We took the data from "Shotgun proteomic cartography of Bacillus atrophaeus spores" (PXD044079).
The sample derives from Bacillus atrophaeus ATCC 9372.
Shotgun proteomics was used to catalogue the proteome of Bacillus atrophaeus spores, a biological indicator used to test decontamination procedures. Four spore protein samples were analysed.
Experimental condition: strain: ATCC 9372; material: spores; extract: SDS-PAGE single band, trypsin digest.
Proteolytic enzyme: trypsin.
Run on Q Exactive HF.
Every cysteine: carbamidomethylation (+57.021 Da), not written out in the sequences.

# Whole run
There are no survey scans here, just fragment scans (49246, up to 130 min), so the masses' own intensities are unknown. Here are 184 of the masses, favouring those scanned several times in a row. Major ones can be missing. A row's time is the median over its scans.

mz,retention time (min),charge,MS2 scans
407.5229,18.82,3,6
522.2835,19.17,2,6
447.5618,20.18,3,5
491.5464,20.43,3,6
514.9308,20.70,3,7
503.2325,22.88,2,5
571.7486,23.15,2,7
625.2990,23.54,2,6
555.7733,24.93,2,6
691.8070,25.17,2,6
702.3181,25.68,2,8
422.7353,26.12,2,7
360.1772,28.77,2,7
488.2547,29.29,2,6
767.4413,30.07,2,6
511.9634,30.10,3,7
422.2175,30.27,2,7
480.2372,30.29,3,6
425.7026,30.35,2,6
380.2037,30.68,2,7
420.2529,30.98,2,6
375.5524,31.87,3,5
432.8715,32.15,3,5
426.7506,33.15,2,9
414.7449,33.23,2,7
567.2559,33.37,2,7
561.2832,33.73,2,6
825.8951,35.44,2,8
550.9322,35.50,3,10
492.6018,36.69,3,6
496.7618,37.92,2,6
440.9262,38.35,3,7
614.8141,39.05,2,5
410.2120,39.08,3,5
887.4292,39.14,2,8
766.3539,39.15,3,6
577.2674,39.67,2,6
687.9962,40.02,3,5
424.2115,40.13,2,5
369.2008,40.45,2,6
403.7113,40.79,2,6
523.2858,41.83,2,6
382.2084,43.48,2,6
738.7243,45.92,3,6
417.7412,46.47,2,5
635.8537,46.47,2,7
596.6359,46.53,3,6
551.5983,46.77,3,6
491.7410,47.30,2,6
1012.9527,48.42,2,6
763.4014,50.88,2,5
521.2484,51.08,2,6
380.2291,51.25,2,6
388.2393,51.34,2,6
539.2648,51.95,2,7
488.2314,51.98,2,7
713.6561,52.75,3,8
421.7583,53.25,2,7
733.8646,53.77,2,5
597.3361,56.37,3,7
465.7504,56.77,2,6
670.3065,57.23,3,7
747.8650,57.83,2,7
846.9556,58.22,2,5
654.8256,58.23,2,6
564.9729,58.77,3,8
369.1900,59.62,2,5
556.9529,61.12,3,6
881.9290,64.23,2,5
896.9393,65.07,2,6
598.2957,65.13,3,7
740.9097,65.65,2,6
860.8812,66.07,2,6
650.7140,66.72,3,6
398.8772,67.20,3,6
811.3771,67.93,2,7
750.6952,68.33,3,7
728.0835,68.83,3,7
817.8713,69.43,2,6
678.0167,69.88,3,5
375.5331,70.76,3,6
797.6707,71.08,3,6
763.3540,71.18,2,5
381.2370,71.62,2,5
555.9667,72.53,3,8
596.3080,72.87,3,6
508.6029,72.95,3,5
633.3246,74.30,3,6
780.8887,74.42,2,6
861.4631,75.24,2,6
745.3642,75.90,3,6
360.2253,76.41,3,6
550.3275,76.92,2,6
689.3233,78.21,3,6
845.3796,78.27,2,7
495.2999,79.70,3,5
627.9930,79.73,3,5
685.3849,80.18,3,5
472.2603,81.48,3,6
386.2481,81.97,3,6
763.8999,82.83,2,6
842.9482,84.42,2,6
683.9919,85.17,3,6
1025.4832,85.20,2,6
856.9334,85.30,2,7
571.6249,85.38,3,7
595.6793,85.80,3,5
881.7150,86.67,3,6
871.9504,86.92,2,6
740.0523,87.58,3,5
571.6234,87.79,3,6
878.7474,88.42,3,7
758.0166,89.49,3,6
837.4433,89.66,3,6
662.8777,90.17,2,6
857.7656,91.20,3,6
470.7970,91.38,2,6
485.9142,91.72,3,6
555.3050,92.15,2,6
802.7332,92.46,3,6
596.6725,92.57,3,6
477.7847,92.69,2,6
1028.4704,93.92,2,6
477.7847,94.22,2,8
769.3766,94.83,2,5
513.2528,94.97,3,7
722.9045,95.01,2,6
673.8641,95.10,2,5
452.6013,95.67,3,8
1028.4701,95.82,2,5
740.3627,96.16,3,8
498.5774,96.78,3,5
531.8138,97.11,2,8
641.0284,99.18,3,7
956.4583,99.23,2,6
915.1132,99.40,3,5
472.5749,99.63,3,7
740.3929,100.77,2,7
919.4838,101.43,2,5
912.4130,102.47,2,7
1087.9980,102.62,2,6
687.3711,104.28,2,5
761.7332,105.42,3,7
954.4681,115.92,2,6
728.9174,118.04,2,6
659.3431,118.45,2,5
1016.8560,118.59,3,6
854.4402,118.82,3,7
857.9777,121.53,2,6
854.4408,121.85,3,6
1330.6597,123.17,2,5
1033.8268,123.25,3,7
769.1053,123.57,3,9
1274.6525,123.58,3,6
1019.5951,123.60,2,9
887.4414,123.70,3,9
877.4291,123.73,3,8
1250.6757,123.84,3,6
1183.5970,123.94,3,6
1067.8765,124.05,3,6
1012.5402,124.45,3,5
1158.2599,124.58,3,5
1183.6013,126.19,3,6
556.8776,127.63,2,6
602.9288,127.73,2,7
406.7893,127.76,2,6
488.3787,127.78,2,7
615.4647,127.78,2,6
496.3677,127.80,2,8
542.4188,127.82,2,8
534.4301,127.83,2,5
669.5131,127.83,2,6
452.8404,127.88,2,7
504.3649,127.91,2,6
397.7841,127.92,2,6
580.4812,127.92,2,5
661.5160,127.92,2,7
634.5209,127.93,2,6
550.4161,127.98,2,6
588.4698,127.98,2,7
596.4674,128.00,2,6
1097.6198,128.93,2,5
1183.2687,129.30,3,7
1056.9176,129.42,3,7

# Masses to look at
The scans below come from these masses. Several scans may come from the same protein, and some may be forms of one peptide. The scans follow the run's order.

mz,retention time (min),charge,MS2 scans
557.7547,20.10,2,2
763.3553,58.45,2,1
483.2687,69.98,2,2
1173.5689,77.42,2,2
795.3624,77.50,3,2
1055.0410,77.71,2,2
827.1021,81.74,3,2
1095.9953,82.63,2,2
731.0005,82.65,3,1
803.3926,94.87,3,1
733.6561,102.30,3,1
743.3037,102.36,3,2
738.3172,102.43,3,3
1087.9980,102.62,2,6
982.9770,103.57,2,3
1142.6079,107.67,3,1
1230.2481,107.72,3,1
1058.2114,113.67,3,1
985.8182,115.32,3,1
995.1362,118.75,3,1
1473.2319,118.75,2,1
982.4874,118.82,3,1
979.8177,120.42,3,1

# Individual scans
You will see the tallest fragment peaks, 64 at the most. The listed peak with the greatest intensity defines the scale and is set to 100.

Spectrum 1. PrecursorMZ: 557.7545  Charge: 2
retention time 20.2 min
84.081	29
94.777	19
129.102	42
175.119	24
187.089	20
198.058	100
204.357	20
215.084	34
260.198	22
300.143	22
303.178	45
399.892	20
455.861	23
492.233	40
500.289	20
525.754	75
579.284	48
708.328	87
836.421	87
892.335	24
Call: MM[+15.9949]KEFEQR - 75% / M[+15.9949]MKEFEQR - 20%
Peak identities for the first candidate: 708.328 = y5, 836.421 = y6, 525.754 = precursor-CH4SO++, 579.284 = y4, 303.178 = y2, 492.233 = y7++, 215.084 = b2-CH4SO, 84.081 = immonium K-NH3, 175.119 = y1

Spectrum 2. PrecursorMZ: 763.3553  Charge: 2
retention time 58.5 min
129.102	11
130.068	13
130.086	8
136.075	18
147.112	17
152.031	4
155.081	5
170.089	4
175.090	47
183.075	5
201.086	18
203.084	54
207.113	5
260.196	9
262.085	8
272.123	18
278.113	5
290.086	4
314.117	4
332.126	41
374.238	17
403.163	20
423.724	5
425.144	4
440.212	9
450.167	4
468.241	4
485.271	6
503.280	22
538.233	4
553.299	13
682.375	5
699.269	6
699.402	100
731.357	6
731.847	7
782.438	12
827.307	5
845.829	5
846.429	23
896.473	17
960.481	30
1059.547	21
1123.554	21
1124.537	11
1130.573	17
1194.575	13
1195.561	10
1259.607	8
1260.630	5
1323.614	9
Call: MAEAYNM[+15.9949]PVENIK - 99%
Peak identities: 699.402 = y6, 203.084 = b2, 175.090 = a2, 332.126 = b3, 960.481 = y8, 846.429 = y7, 503.280 = y4, 1059.547 = y9-CH4SO, 403.163 = b4, 201.086 = int. AE, 272.123 = int. AEA, 136.075 = immonium Y, 1130.573 = y10-CH4SO, 147.112 = y1, 374.238 = y3, 896.473 = y8-CH4SO, 1194.575 = y10, 553.299 = int. PVENI, 782.438 = y7-CH4SO, 129.102 = y1-H2O, 440.212 = int. PVEN, 1323.614 = y11, 260.196 = y2, 262.085 = int. NM[+15.9949], 130.086 = y1-NH3, 485.271 = y4-H2O, 731.357 = precursor-CH4SO++, 423.724 = y7++, 682.375 = y6-NH3, 827.307 = b7, 278.113 = int. YN, 183.075 = int. AE-H2O, 425.144 = int. YNM[+15.9949], 314.117 = b3-H2O

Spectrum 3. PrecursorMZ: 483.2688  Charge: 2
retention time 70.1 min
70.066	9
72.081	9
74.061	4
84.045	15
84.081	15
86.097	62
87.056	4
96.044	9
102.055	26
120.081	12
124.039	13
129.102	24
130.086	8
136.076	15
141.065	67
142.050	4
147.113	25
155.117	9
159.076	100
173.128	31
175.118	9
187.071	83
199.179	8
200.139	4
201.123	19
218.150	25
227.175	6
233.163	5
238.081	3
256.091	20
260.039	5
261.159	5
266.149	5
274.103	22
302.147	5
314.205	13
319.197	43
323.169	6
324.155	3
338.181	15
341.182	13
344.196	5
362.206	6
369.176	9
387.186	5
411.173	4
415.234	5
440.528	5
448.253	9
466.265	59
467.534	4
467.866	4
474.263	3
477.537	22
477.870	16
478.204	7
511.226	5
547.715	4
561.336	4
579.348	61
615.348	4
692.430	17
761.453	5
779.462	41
Call: GESLIFTAK - 99%
Peak identities: 159.076 = a2, 187.071 = b2, 86.097 = immonium L/I, 579.348 = y5, 466.265 = y4, 319.197 = y3, 779.462 = y7, 102.055 = immonium E, 147.113 = y1, 218.150 = y2, 129.102 = y1-H2O, 274.103 = b3, 256.091 = b3-H2O, 201.123 = y2-NH3, 692.430 = y6, 84.045 = immonium E-H2O, 84.081 = immonium K-NH3, 314.205 = int. SLI, 120.081 = immonium F, 369.176 = b4-H2O, 448.253 = y4-H2O, 199.179 = int. LI-CO, 130.086 = y1-NH3, 227.175 = int. LI, 362.206 = int. IFT, 344.196 = int. IFT-H2O, 261.159 = int. IF, 233.163 = int. IF-CO, 387.186 = b4, 761.453 = y7-H2O, 74.061 = immonium T, 200.139 = y2-H2O, 561.336 = y5-H2O, 474.263 = precursor-H2O++

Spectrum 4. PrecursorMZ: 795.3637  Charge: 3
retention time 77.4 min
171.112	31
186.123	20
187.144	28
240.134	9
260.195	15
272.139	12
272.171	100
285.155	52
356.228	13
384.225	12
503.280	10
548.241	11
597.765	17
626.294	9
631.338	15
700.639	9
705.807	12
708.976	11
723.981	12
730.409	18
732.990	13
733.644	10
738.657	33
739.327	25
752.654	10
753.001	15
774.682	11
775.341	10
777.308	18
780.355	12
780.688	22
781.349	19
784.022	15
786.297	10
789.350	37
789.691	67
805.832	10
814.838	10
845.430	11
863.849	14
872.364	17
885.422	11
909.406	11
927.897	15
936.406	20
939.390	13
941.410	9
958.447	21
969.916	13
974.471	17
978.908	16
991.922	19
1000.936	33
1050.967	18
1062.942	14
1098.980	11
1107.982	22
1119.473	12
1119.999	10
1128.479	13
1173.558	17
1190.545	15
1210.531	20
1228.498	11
Call: GLNVEKDETAVTDEDVQNELK plus a calcium ion in place of two protons (+37.947 Da), site not determined - 90%
Peak identities: 789.691 = precursor-NH3+++, 285.155 = b3, 789.350 = precursor-H2O+++, 1000.936 = y17++, 738.657 = y19+++, 171.112 = b2, 936.406 = y16++, 991.922 = y17-H2O++, 730.409 = y6, 974.471 = y8, 597.765 = b11++, 872.364 = y15++, 1190.545 = y10, 631.338 = y5, 260.195 = y2, 927.897 = y16-NH3++, 863.849 = y15-NH3++, 1062.942 = b19++, 356.228 = a4, 705.807 = b13++, 384.225 = b4, 1119.473 = b20++, 1098.980 = y19-NH3++, 548.241 = b10++, 845.430 = y7, 503.280 = y4, 814.838 = y14++, 805.832 = y14-H2O++, 941.410 = b17++

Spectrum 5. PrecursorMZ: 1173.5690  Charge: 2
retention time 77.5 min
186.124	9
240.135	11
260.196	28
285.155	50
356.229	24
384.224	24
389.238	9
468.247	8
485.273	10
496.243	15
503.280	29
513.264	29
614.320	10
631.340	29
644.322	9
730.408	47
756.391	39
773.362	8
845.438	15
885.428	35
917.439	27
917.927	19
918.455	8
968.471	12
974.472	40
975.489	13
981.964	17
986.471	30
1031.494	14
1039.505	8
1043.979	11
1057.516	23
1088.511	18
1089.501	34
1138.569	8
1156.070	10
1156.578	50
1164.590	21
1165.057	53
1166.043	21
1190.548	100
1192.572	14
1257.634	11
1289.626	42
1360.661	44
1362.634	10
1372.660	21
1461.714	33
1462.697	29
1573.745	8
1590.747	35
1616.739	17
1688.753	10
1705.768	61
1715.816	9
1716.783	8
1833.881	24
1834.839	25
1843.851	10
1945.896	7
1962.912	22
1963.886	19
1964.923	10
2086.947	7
Compared with scan 4, the neutral mass is about 37.95 Da lighter. Recurring here: that scan's b4, y2, y4, y5, y6, y7, y8 and y10. Moved by the same mass, divided by the ion's charge: that scan's b19++ to 1043.979, y16++ to 917.439, y17++ to 981.964.
Call: GLNVEKDETAVTDEDVQNELK - 99%
Peak identities: 1190.548 = y10, 1705.768 = y15, 1165.057 = precursor-NH3++, 1156.578 = b11, 285.155 = b3, 730.408 = y6, 1360.661 = y12, 1289.626 = y11, 974.472 = y8, 756.391 = b7, 885.428 = b8, 1590.747 = y14, 1089.501 = y9, 1461.714 = y13, 986.471 = b9, 631.340 = y5, 513.264 = b5, 503.280 = y4, 260.196 = y2, 917.439 = y16++, 1833.881 = y16, 384.224 = b4, 356.229 = a4, 1057.516 = b10, 1962.912 = y17, 1372.660 = b13, 1088.511 = y19++, 1616.739 = b15, 981.964 = y17++, 496.243 = b5-NH3, 845.438 = y7, 1031.494 = y18++, 968.471 = b9-H2O, 1257.634 = b12, 1043.979 = b19++, 1843.851 = b17, 485.273 = y4-H2O, 1688.753 = y15-NH3, 614.320 = y5-NH3, 1715.816 = b16, 389.238 = y3, 1573.745 = y14-NH3, 1138.569 = b11-H2O, 1039.505 = b10-H2O, 1945.896 = y17-NH3, 2086.947 = b19

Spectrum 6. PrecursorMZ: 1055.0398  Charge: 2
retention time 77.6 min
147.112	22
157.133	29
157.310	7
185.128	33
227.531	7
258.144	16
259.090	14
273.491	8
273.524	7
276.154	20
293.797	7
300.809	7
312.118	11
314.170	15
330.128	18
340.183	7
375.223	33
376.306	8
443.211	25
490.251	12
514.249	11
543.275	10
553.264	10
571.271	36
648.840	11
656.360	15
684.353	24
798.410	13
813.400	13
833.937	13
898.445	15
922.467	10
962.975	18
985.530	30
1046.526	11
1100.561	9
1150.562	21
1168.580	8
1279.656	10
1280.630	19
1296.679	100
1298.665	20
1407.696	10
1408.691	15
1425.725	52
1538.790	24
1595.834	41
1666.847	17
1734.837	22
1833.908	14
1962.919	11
Call: AIEEAGIEPVDRPEIDVEK - 99%
Peak identities: 1296.679 = y11, 1425.725 = y12, 1595.834 = y14, 571.271 = b6, 375.223 = y3, 185.128 = b2, 985.530 = y8, 157.133 = a2, 443.211 = b4, 684.353 = b7, 1538.790 = y13, 147.112 = y1, 1734.837 = b16, 276.154 = y2, 1280.630 = b12, 962.975 = y17++, 330.128 = int. EEA, 1666.847 = y15, 258.144 = y2-H2O, 656.360 = a7, 898.445 = y16++, 1408.691 = y12-NH3, 314.170 = b3, 259.090 = int. EE, 1833.908 = b17, 833.937 = y15++, 813.400 = b8, 798.410 = y14++, 490.251 = y4, 1046.526 = precursor-NH3++, 648.840 = y11++, 514.249 = b5, 312.118 = int. EEA-H2O, 1407.696 = y12-H2O, 543.275 = a6, 553.264 = b6-H2O, 1279.656 = y11-NH3, 1100.561 = y9, 340.183 = int. IEP

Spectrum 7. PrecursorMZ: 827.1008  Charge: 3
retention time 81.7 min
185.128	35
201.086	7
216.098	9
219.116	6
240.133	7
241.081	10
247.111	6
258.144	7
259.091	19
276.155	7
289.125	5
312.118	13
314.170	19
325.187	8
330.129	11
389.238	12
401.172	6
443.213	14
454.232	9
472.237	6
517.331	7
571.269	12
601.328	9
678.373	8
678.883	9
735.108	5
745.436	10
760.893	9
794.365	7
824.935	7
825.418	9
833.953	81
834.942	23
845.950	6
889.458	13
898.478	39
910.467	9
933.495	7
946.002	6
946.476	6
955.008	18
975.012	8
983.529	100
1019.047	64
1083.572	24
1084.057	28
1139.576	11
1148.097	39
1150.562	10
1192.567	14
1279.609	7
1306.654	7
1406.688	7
Against scan 6, this peptide measures about 370.22 Da heavier. The peaks in common include that scan's b2, b3, b4, b6 and y2. Shifted by that mass, divided by the ion's charge: that scan's y1 to 517.331 (y4 here), y3 to 745.436 (y6 here), y11++ to 833.953 (y14++ here), y14++ to 983.529 (y17++ here), y15++ to 1019.047 (y18++ here).
Call: AIEEAGIEPVDRPEIDVEKIEK - 99%
Peak identities: 983.529 = y17++, 833.953 = y14++, 1019.047 = y18++, 1148.097 = y20++, 898.478 = y15++, 185.128 = b2, 1083.572 = y19++, 259.091 = int. EE, 314.170 = b3, 955.008 = y16++, 443.213 = b4, 312.118 = int. EEA-H2O, 889.458 = y15-H2O++, 389.238 = y3, 571.269 = b6, 1139.576 = y20-NH3++, 330.129 = int. EEA, 745.436 = y6, 241.081 = int. EE-H2O, 910.467 = b9, 975.012 = y17-NH3++, 678.373 = y11++, 517.331 = y4, 201.086 = int. EA, 258.144 = y2-H2O, 824.935 = y14-H2O++, 276.155 = y2, 946.002 = y16-H2O++, 472.237 = int. DVEK

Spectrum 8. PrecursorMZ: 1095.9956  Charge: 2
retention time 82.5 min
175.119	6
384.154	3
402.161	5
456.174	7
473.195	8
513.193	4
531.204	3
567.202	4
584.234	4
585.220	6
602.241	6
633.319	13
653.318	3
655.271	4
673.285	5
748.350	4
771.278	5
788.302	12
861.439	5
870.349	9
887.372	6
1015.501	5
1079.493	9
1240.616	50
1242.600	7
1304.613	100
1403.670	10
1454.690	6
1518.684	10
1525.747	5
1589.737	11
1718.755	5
Call: ASENAEADVPQAM[+15.9949]IDTELDR - 99%
Peak identities: 1304.613 = y11, 1240.616 = y11-CH4SO, 633.319 = y5, 788.302 = b8, 1589.737 = y14, 1518.684 = y13, 1403.670 = y12, 870.349 = b9-NH3, 1079.493 = y9, 473.195 = b5, 456.174 = b5-NH3, 887.372 = b9, 585.220 = b6-NH3, 602.241 = b6, 175.119 = y1, 771.278 = b8-NH3, 861.439 = y7, 402.161 = b4, 1015.501 = y9-CH4SO, 673.285 = b7, 1525.747 = y14-CH4SO, 748.350 = y6, 655.271 = b7-H2O, 584.234 = b6-H2O, 384.154 = b4-H2O

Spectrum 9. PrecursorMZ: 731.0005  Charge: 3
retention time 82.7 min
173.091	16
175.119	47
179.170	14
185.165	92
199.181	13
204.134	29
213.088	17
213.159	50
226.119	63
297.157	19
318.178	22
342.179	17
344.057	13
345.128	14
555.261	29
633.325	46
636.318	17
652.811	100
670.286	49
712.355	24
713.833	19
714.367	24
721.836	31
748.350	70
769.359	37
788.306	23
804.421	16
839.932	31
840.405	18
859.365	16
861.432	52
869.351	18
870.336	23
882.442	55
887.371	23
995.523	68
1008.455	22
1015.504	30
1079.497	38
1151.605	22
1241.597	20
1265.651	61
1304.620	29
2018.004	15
Same neutral mass as scan 8, in a different charge state and at about the same time. Shared peaks include scan 8's b8, b9, y1, y5, y6, y7, y9 and y11.
Call: ASENAEADVPQAM[+15.9949]IDTELDR - 90%
Peak identities: 652.811 = y11++, 748.350 = y6, 861.432 = y7, 175.119 = y1, 633.325 = y5, 1079.497 = y9, 1015.504 = y9-CH4SO, 1304.620 = y11, 870.336 = b9-NH3, 887.371 = b9, 788.306 = b8, 1008.455 = y8, 297.157 = int. PQA, 869.351 = b9-H2O

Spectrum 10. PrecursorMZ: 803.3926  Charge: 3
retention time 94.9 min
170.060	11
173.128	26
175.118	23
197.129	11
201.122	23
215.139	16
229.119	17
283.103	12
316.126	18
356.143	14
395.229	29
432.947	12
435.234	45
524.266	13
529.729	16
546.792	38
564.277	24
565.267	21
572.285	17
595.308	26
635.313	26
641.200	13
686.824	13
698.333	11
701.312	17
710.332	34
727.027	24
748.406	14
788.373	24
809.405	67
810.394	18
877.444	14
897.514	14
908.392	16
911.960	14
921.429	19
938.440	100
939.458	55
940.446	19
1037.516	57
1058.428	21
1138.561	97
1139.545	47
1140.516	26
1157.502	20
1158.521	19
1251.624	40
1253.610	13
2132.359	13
Call: WEKQEGNEGVLTVEVDAETFK - 99%
Peak identities: 938.440 = y8, 1138.561 = y10, 809.405 = y7, 1037.516 = y9, 1251.624 = y11, 710.332 = y6, 395.229 = y3, 1140.516 = b10-NH3, 173.128 = int. TV-CO, 595.308 = y5, 201.122 = int. TV, 1157.502 = b10, 921.429 = y8-NH3, 316.126 = b2, 572.285 = b4, 229.119 = int. VE, 701.312 = b5, 529.729 = b9++, 215.139 = int. LT, 524.266 = y4, 197.129 = int. LT-H2O

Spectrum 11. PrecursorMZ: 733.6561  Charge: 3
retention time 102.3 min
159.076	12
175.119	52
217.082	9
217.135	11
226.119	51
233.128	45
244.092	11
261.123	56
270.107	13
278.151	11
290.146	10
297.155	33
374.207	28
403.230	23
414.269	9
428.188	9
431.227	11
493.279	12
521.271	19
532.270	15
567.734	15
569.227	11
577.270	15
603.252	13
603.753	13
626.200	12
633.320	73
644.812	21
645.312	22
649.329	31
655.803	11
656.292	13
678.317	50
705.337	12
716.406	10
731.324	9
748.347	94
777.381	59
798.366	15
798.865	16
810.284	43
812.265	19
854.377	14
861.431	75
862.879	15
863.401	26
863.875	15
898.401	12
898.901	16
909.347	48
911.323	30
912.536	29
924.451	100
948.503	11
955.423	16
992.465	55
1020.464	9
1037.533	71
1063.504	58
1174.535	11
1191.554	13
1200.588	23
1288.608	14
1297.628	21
Against scan 9, the neutral mass is about 7.97 Da heavier. Shared peaks include scan 9's y1, y5, y6 and y7.
Call: ASENAEADVPQAMIDTELDR plus an aluminium ion in place of three protons (+23.958 Da), site not determined - 90%
Peak identities: 748.347 = y6, 861.431 = y7, 633.320 = y5, 1063.504 = y9, 992.465 = y8, 175.119 = y1, 297.155 = int. PQA, 911.323 = b9, 403.230 = y3, 645.312 = y11++ 13C, 644.812 = y11++, 812.265 = b8, 863.875 = y15++, 532.270 = y4, 1288.608 = y11, 1191.554 = y10, 270.107 = b3-H2O, 159.076 = b2, 626.200 = b6, 1174.535 = y10-NH3, 290.146 = y2, 731.324 = y6-NH3

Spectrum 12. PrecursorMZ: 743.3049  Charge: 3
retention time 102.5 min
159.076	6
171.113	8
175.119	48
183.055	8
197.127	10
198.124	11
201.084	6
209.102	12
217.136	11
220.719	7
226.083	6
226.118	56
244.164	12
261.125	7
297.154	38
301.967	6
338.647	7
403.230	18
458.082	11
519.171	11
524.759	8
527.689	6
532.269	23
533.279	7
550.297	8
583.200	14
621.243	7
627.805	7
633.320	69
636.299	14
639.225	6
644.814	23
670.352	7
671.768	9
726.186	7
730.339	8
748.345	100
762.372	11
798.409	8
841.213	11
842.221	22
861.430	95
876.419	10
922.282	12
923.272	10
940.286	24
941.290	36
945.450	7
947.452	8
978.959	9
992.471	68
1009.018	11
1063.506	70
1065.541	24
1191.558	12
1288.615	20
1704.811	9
Relative to scan 11, the neutral mass is about 28.95 Da heavier. Shared peaks include that scan's y5, y6, y7, y8, y9, y10, y11 and y11++. Moved by the same mass: that scan's b8 to 841.213, b9 to 940.286.
Call: ASENAEADVPQAMIDTELDR + an iron(III) ion in place of three protons (+52.911 Da) (site open) - 90%
Peak identities: 748.345 = y6, 861.430 = y7, 1063.506 = y9, 633.320 = y5, 992.471 = y8, 226.118 = int. PQ, 175.119 = y1, 297.154 = int. PQA, 940.286 = b9, 532.269 = y4, 644.814 = y11++, 1288.615 = y11, 403.230 = y3, 636.299 = y11-NH3++, 1191.558 = y10, 922.282 = b9-H2O, 198.124 = int. PQ-CO, 841.213 = b8, 197.127 = int. VP, 730.339 = y6-H2O, 726.186 = b7, 159.076 = b2

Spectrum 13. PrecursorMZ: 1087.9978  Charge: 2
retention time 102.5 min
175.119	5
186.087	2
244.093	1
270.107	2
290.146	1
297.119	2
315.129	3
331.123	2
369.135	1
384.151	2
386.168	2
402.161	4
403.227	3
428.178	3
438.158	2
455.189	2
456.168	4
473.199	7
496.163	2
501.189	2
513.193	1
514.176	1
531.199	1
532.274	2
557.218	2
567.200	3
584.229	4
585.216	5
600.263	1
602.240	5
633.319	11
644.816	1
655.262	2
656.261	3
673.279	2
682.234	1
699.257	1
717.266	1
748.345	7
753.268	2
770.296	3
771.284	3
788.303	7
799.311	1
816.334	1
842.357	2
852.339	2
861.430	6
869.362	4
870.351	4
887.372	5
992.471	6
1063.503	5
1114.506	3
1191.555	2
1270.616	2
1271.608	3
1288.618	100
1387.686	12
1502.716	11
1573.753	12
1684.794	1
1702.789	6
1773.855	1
Compared with scan 8, this peptide measures about 16.00 Da lighter. Shared peaks include scan 8's b6, b7, b8, b9, y1, y5, y6 and y7. Moved by the same mass: that scan's y9 to 1063.503, y11 to 1288.618, y12 to 1387.686, y13 to 1502.716, y14 to 1573.753.
Call: ASENAEADVPQAMIDTELDR - 99%
Peak identities: 1288.618 = y11, 1573.753 = y14, 1387.686 = y12, 1502.716 = y13, 633.319 = y5, 748.345 = y6, 788.303 = b8, 473.199 = b5, 992.471 = y8, 1702.789 = y15, 861.430 = y7, 887.372 = b9, 175.119 = y1, 1063.503 = y9, 602.240 = b6, 585.216 = b6-NH3, 870.351 = b9-NH3, 402.161 = b4, 869.362 = b9-H2O, 584.229 = b6-H2O, 456.168 = b5-NH3, 771.284 = b8-NH3, 403.227 = y3, 315.129 = int. ENA, 770.296 = b8-H2O, 455.189 = b5-H2O, 673.279 = b7, 532.274 = y4, 186.087 = int. NA, 384.151 = b4-H2O, 1270.616 = y11-H2O, 331.123 = int. SEN, 1191.555 = y10, 655.262 = b7-H2O, 270.107 = b3-H2O, 386.168 = int. NAEA, 297.119 = int. ENA-H2O, 644.816 = y11++, 244.093 = int. EN, 290.146 = y2, 1684.794 = y15-H2O

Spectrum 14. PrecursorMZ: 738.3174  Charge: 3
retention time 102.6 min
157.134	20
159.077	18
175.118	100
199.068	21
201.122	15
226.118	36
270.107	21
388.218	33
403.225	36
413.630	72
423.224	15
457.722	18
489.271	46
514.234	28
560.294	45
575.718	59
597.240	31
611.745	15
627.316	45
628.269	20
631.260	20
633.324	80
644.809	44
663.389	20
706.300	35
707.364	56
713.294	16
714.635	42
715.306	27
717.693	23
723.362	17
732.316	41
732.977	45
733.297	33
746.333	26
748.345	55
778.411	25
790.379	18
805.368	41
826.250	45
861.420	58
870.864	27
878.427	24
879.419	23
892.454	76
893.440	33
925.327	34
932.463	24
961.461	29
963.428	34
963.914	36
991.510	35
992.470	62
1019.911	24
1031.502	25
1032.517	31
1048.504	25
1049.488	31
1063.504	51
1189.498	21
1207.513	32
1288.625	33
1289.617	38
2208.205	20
Relative to scan 13, this peptide measures about 37.95 Da heavier. Recurring here: scan 13's y3, y5, y6, y7, y8, y9, y11 and y11++. Shifted by that mass: scan 13's b8 to 826.250, b9 to 925.327.
Call: ASENAEADVPQAMIDTELDR and a calcium ion in place of two protons (+37.947 Da), position not fixed by the fragments - 90%
Peak identities: 175.118 = y1, 633.324 = y5, 992.470 = y8, 861.420 = y7, 748.345 = y6, 1063.504 = y9, 826.250 = b8, 644.809 = y11++, 714.635 = y19+++, 732.316 = precursor-H2O+++, 403.225 = y3, 925.327 = b9, 963.428 = y17++, 1288.625 = y11, 870.864 = y15++, 270.107 = b3-H2O, 159.077 = b2

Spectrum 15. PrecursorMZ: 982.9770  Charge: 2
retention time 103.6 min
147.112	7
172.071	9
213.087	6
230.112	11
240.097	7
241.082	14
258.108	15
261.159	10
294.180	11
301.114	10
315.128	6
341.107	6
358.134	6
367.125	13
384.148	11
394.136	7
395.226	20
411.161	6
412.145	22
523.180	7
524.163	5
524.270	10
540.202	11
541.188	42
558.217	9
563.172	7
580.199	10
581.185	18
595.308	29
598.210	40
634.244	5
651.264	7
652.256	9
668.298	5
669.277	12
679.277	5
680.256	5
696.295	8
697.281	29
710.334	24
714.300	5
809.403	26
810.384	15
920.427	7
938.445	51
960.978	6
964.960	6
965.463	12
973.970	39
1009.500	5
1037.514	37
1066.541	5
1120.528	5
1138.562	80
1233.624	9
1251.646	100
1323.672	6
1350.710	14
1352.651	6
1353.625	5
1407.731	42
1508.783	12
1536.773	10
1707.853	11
Against scan 10, the neutral mass is about 443.22 Da lighter. The peaks in common include scan 10's y4, y5, y6, y7, y8, y9, y10 and y11. Moved by the same mass: that scan's b10 to 714.300 (b7 here).
Call: QEGNEGVLTVEVDAETFK - 99%
Peak identities: 1251.646 = y11, 1138.562 = y10, 938.445 = y8, 541.188 = b5-NH3, 1407.731 = y13, 598.210 = b6-NH3, 973.970 = precursor-H2O++, 1037.514 = y9, 595.308 = y5, 697.281 = b7-NH3, 809.403 = y7, 710.334 = y6, 412.145 = b4-NH3, 395.226 = y3, 258.108 = b2, 241.082 = b2-NH3, 1350.710 = y12, 1707.853 = y16, 294.180 = y2, 230.112 = a2, 540.202 = b5-H2O, 301.114 = int. EGN, 524.270 = y4, 1536.773 = y14, 558.217 = b5, 172.071 = int. GN, 1233.624 = y11-H2O, 696.295 = b7-H2O, 240.097 = b2-H2O, 920.427 = y8-H2O, 147.112 = y1, 358.134 = int. GNEG, 411.161 = b4-H2O, 315.128 = b3, 714.300 = b7, 1009.500 = b10-H2O, 1353.625 = b13-NH3

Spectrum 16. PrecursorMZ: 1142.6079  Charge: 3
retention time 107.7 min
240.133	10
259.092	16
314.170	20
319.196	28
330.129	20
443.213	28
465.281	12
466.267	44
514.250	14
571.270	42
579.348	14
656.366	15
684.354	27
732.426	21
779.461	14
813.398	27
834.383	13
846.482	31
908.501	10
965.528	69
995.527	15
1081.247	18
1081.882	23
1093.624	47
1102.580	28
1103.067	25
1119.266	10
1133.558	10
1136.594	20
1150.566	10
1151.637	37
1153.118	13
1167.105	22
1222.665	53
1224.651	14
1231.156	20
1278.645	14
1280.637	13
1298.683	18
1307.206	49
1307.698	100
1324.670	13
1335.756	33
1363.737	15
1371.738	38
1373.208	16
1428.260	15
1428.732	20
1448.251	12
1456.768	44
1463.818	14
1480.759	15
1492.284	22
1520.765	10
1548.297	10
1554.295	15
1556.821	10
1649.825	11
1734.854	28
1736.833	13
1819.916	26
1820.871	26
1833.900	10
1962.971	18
Relative to scan 7, the neutral mass is about 946.52 Da heavier. Recurring here: that scan's b3, b4 and b6. Moved by the same mass, divided by the ion's charge: scan 7's y2 to 1222.665 (y11 here), y3 to 1335.756 (y12 here), y11++ to 1151.637 (y20++ here), y14++ to 1307.206 (y23++ here), y15++ to 1371.738 (y24++ here).
Call: AIEEAGIEPVDRPEIDVEKIEKGESLIFTAK - 99%
Peak identities: 1307.698 = y23++ 13C, 965.528 = y9, 1222.665 = y11, 1307.206 = y23++, 1093.624 = y10, 466.267 = y4, 1456.768 = y26++, 571.270 = b6, 1371.738 = y24++, 1151.637 = y20++, 1335.756 = y12, 846.482 = y15++, 443.213 = b4, 1102.580 = b20++, 1734.854 = b16, 319.196 = y3, 684.354 = b7, 813.398 = b8, 1492.284 = y27++, 1167.105 = b21++, 732.426 = y13++, 1136.594 = precursor-H2O+++, 314.170 = b3, 330.129 = int. EEA, 1231.156 = b22++, 1962.971 = b18, 1298.683 = y23-NH3++, 259.092 = int. EE, 1428.260 = y25++, 1554.295 = b28++, 1480.759 = b27++, 779.461 = y7, 579.348 = y5, 514.250 = b5, 1463.818 = y13, 1280.637 = b12, 1448.251 = y26-NH3++, 1833.900 = b17, 908.501 = y8, 1556.821 = y28++, 1548.297 = y28-NH3++

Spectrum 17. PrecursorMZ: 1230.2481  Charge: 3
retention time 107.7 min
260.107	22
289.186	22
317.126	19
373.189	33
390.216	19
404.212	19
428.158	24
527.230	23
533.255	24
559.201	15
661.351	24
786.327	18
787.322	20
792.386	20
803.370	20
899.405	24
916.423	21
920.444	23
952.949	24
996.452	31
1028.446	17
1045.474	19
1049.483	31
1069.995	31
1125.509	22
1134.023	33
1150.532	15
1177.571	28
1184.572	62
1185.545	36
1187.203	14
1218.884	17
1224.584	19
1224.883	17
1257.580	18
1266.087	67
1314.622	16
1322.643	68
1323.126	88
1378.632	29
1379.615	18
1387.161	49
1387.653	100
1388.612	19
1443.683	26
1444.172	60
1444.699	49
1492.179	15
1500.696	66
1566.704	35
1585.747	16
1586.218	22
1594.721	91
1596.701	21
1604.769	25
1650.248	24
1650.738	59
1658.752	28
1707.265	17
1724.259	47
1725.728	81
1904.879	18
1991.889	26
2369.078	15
Call: LQMQGMNLELYTQFSGQDENALKEQMKEDAAK - 99%
Peak identities: 1387.653 = y24++ 13C, 1594.721 = y28++, 1322.643 = y23++, 1266.087 = y22++, 1500.696 = y26++, 1184.572 = y21++, 1444.172 = y25++ 13C, 1650.738 = y29-NH3++ 13C, 1387.161 = y24++, 1724.259 = y30++, 373.189 = b3, 1134.023 = y20++, 996.452 = y18++, 1069.995 = y19++, 1049.483 = y9, 1378.632 = y24-NH3++, 1658.752 = y29++, 1177.571 = y10, 1443.683 = y25++, 1991.889 = y18, 1604.769 = y14, 533.255 = y5, 899.405 = b8-NH3, 1650.248 = y29-NH3++, 952.949 = y17++, 661.351 = y6, 920.444 = y8, 260.107 = int. QM, 1125.509 = y20-NH3++, 1586.218 = y28-NH3++, 289.186 = y3, 916.423 = b8, 792.386 = y7, 317.126 = int. MQG, 1045.474 = b9, 404.212 = y4, 1224.584 = precursor-NH3+++, 1257.580 = y22-NH3++, 786.327 = b7-NH3, 1904.879 = y17, 1028.446 = b9-NH3, 1585.747 = y28-H2O++, 1492.179 = y26-NH3++

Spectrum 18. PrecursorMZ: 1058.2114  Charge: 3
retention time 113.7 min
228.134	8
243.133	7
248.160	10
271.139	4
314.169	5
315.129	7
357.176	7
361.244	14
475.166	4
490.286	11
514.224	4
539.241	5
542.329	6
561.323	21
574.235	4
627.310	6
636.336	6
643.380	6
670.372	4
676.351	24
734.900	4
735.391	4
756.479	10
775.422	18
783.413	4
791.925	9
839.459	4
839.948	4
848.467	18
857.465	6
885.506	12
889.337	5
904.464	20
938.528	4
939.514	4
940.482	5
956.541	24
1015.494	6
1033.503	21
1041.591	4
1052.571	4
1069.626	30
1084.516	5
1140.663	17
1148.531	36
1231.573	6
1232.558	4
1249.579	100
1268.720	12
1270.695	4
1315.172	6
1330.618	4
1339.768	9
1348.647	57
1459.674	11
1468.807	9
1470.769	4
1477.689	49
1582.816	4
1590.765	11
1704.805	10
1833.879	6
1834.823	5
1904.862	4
Call: VKSNLTLEAIAQAENLEVTDEEVDAELTK - 99%
Peak identities: 1249.579 = y11, 1348.647 = y12, 1477.689 = y13, 1148.531 = y10, 1069.626 = b10, 676.351 = y6, 956.541 = b9, 561.323 = y5, 1033.503 = y9, 904.464 = y8, 848.467 = b16++, 775.422 = y7, 1140.663 = b11, 361.244 = y3, 885.506 = b8, 1268.720 = b12, 490.286 = y4, 1459.674 = y13-H2O, 1590.765 = y14, 1704.805 = y15, 248.160 = y2, 791.925 = b15++, 1339.768 = b13, 1468.807 = b14, 228.134 = int. NL, 243.133 = int. LE, 357.176 = int. ENL, 315.129 = int. AEN, 1231.573 = y11-H2O, 542.329 = b5, 1015.494 = y9-H2O, 643.380 = b6, 314.169 = int. LEA, 783.413 = b15-NH3++, 839.459 = b16-H2O++, 839.948 = b16-NH3++, 938.528 = b9-H2O, 939.514 = b9-NH3, 475.166 = int. TDEE, 1232.558 = y11-NH3, 734.900 = b14++, 271.139 = int. AQA

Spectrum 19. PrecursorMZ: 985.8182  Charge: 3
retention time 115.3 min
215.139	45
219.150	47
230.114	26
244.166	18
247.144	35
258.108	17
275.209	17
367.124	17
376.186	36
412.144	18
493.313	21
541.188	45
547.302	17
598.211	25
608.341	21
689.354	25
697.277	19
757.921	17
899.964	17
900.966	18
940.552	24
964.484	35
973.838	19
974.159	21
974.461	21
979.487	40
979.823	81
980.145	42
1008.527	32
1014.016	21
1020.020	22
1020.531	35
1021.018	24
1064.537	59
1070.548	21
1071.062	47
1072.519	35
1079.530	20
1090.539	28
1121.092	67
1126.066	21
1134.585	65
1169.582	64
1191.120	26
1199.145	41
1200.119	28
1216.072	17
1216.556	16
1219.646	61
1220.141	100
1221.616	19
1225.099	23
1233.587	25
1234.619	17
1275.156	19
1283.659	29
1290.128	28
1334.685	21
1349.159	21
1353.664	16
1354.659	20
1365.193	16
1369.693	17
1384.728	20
Call: QEGN[+0.9840]EGVLTVEVDAETFKTALDDAFKK - 45% / Q[+0.9840]EGNEGVLTVEVDAETFKTALDDAFKK - 40% / QEGNEGVLTVEVDAETFKTALDDAFKK with an M+1 precursor - 5%
Peak identities for the first candidate: 979.823 = precursor-H2O+++, 1121.092 = y20++, 1064.537 = y19++, 541.188 = b5-H2O, 980.145 = precursor-NH3+++, 1199.145 = y22++, 964.484 = y17++, 1008.527 = y9, 230.114 = a2, 598.211 = b6-H2O, 608.341 = y5, 1014.016 = y18++, 974.461 = b18++, 493.313 = y4, 1384.728 = y12, 697.277 = b7-H2O, 412.144 = b4-H2O, 258.108 = b2, 275.209 = y2, 899.964 = y16++

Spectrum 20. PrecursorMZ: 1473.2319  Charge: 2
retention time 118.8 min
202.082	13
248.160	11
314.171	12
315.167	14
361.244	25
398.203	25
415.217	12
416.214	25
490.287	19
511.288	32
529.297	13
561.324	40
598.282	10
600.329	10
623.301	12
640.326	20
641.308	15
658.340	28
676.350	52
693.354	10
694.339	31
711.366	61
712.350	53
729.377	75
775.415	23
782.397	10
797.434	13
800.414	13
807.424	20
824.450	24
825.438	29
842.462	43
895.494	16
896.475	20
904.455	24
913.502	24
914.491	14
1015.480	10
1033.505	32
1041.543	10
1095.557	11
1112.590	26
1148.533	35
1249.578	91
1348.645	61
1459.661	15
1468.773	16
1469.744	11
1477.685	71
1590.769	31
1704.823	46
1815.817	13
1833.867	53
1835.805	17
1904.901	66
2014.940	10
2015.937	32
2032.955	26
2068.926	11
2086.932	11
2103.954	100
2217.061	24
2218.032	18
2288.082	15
Compared with scan 18, the neutral mass is about 227.16 Da lighter. The peaks in common include scan 18's y8, y9, y10, y11, y12, y13, y14 and y15. Shifted by that mass: scan 18's b5 to 315.167 (b3 here), b6 to 416.214 (b4 here), b8 to 658.340 (b6 here), b9 to 729.377 (b7 here), b10 to 842.462 (b8 here).
Call: SNLTLEAIAQAENLEVTDEEVDAELTK - 99%
Peak identities: 1249.578 = y11, 729.377 = b7, 1477.685 = y13, 1904.901 = y17, 711.366 = b7-H2O, 1348.645 = y12, 712.350 = b7-NH3, 1833.867 = y16, 676.350 = y6, 1704.823 = y15, 842.462 = b8, 561.324 = y5, 1148.533 = y10, 511.288 = b5-H2O, 1033.505 = y9, 2015.937 = y18-NH3, 1590.769 = y14, 825.438 = b8-NH3, 658.340 = b6, 1112.590 = b11, 2032.955 = y18, 416.214 = b4, 398.203 = b4-H2O, 361.244 = y3, 824.450 = b8-H2O, 913.502 = b9, 904.455 = y8, 2217.061 = y20, 775.415 = y7, 896.475 = b9-NH3, 640.326 = b6-H2O, 490.287 = y4, 895.494 = b9-H2O, 1468.773 = b14, 641.308 = b6-NH3, 1459.661 = y13-H2O, 315.167 = b3, 529.297 = b5, 202.082 = b2, 415.217 = int. TLEA, 314.171 = int. LEA, 248.160 = y2, 1095.557 = b11-NH3, 1041.543 = b10, 2014.940 = y18-H2O, 1015.480 = y9-H2O

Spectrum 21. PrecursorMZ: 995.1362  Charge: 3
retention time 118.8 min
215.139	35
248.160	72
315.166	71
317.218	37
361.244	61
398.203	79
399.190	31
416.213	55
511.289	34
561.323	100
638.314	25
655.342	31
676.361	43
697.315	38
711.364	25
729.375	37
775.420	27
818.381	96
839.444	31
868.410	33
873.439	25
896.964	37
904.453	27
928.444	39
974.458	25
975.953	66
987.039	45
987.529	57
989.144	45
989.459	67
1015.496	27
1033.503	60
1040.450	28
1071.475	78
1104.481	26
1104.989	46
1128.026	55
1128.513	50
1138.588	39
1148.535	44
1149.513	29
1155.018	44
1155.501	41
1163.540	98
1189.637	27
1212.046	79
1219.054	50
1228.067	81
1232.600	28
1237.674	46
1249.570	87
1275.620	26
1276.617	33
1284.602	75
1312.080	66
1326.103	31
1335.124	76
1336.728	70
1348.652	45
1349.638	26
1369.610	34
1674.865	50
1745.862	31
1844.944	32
Against scan 20, this peptide measures about 37.94 Da heavier. Recurring here: scan 20's y5, y6, y7, y8, y9, y10, y11 and y12.
Call: SNLTLEAIAQAENLEVTDEEVDAELTK with a calcium ion in place of two protons (+37.947 Da); the site is not settled - 90%
Peak identities: 561.323 = y5, 1163.540 = y21++, 1249.570 = y11, 1228.067 = y22++, 398.203 = b4-H2O, 1071.475 = y19++, 1335.124 = y24++, 1284.602 = y23++, 248.160 = y2, 315.166 = b3, 989.459 = precursor-NH3+++, 361.244 = y3, 1033.503 = y9, 416.213 = b4, 1128.026 = y20++, 1219.054 = y22-H2O++, 1348.652 = y12, 989.144 = precursor-H2O+++, 1155.018 = y21-NH3++, 1148.535 = y10, 676.361 = y6, 729.375 = b7, 215.139 = int. LT, 511.289 = b5-H2O, 399.190 = b4-NH3, 1326.103 = y24-H2O++, 1015.496 = y9-H2O, 775.420 = y7, 904.453 = y8, 711.364 = b7-H2O

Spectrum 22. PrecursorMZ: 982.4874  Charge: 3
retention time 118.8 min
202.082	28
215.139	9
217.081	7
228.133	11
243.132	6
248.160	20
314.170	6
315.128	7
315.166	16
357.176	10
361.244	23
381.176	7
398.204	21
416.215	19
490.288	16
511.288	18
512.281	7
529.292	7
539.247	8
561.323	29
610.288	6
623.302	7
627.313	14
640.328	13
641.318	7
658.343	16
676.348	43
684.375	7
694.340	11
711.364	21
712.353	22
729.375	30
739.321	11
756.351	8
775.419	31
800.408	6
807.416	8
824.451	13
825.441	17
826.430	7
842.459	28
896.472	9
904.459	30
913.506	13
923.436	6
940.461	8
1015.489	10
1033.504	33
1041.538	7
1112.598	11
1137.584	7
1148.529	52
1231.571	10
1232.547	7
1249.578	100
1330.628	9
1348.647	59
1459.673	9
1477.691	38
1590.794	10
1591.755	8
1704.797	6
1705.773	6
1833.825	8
Same neutral mass as scan 20, in a different charge state and at about the same time. Recurring here: that scan's y8, y9, y10, y11, y12, y13, y14 and y15.
Call: SNLTLEAIAQAENLEVTDEEVDAELTK - 99%
Peak identities: 1249.578 = y11, 1348.647 = y12, 1148.529 = y10, 676.348 = y6, 1477.691 = y13, 1033.504 = y9, 775.419 = y7, 729.375 = b7, 904.459 = y8, 561.323 = y5, 202.082 = b2, 842.459 = b8, 361.244 = y3, 712.353 = b7-NH3, 398.204 = b4-H2O, 711.364 = b7-H2O, 248.160 = y2, 416.215 = b4, 511.288 = b5-H2O, 825.441 = b8-NH3, 315.166 = b3, 490.288 = y4, 658.343 = b6, 640.328 = b6-H2O, 913.506 = b9, 824.451 = b8-H2O, 1112.598 = b11, 228.133 = int. NL, 357.176 = int. ENL, 1590.794 = y14, 1015.489 = y9-H2O, 1231.571 = y11-H2O, 215.139 = int. LT, 1459.673 = y13-H2O, 896.472 = b9-NH3, 1330.628 = y12-H2O, 641.318 = b6-NH3, 217.081 = int. TD, 1232.547 = y11-NH3, 529.292 = b5, 315.128 = int. AEN, 1704.797 = y15, 243.132 = int. LE, 314.170 = int. LEA

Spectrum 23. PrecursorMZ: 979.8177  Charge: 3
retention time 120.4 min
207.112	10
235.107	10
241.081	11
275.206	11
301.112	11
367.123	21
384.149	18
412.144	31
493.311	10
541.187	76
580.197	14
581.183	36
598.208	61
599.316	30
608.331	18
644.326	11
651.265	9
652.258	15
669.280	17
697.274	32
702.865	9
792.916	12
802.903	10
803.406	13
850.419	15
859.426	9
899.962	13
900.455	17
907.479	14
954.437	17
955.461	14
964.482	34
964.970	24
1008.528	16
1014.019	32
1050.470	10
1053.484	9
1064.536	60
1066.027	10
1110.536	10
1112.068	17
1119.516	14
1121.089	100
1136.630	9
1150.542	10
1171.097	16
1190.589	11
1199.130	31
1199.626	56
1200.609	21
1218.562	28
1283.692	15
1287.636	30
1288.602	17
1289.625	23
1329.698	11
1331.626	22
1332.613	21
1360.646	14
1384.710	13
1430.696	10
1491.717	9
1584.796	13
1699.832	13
Call: [-17.0265]-QEGNEGVLTVEVDAETFKTALDDAFKK - 99%
Peak identities: 1121.089 = y20++, 541.187 = b5, 598.208 = b6, 1064.536 = y19++, 1199.626 = y22++ 13C, 581.183 = b6-NH3, 964.482 = y17++, 1014.019 = y18++, 697.274 = b7, 412.144 = b4, 1199.130 = y22++, 608.331 = y5, 384.149 = a4, 669.280 = a7, 1112.068 = y20-H2O++, 1008.528 = y9, 850.419 = y15++, 1283.692 = y11, 580.197 = b6-H2O, 907.479 = y8, 1699.832 = y15, 899.962 = y16++, 1584.796 = y14, 792.916 = y14++, 241.081 = b2, 301.112 = int. EGN, 275.206 = y2, 493.311 = y4, 1136.630 = y10

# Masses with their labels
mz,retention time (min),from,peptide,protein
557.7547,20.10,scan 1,MM[+15.9949]KEFEQR (site uncertain),tig
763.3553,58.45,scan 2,MAEAYNM[+15.9949]PVENIK,tig
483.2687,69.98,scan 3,GESLIFTAK,tig
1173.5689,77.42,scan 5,GLNVEKDETAVTDEDVQNELK,tig
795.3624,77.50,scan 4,GLNVEKDETAVTDEDVQNELK with a calcium ion in place of two protons (+37.947 Da); the site is not settled,tig
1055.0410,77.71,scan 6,AIEEAGIEPVDRPEIDVEK,tig
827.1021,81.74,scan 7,AIEEAGIEPVDRPEIDVEKIEK,tig
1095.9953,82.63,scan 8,ASENAEADVPQAM[+15.9949]IDTELDR,tig
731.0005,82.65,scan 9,ASENAEADVPQAM[+15.9949]IDTELDR,tig
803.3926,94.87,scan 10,WEKQEGNEGVLTVEVDAETFK,tig
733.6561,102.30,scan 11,ASENAEADVPQAMIDTELDR with an aluminium ion in place of three protons (+23.958 Da) (unlocalised),tig
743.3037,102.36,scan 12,ASENAEADVPQAMIDTELDR with an iron(III) ion in place of three protons (+52.911 Da); the site is not settled,tig
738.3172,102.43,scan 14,ASENAEADVPQAMIDTELDR with a calcium ion in place of two protons (+37.947 Da); the site is not settled,tig
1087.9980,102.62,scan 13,ASENAEADVPQAMIDTELDR,tig
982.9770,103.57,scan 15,QEGNEGVLTVEVDAETFK,tig
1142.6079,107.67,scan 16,AIEEAGIEPVDRPEIDVEKIEKGESLIFTAK,tig
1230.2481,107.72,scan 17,LQMQGMNLELYTQFSGQDENALKEQMKEDAAK,tig
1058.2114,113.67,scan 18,VKSNLTLEAIAQAENLEVTDEEVDAELTK,tig
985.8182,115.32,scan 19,QEGN[+0.9840]EGVLTVEVDAETFKTALDDAFKK (uncertain),tig
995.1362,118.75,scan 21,"SNLTLEAIAQAENLEVTDEEVDAELTK plus a calcium ion in place of two protons (+37.947 Da), site not determined",tig
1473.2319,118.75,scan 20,SNLTLEAIAQAENLEVTDEEVDAELTK,tig
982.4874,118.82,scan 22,SNLTLEAIAQAENLEVTDEEVDAELTK,tig
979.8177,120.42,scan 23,[-17.0265]-QEGNEGVLTVEVDAETFKTALDDAFKK,tig

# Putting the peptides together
- Scans 1, 2, 3, 4, 5, 6, 7, 8, 9, 10, 11, 12, 13, 14, 15, 16, 17, 18, 19, 20, 21, 22 and 23: 14 peptides of Trigger factor (tig, A0ABM5LZT8). These scans cover residues 5-34, 79-109, 123-143, 296-355 and 357-398 of its 424 residues.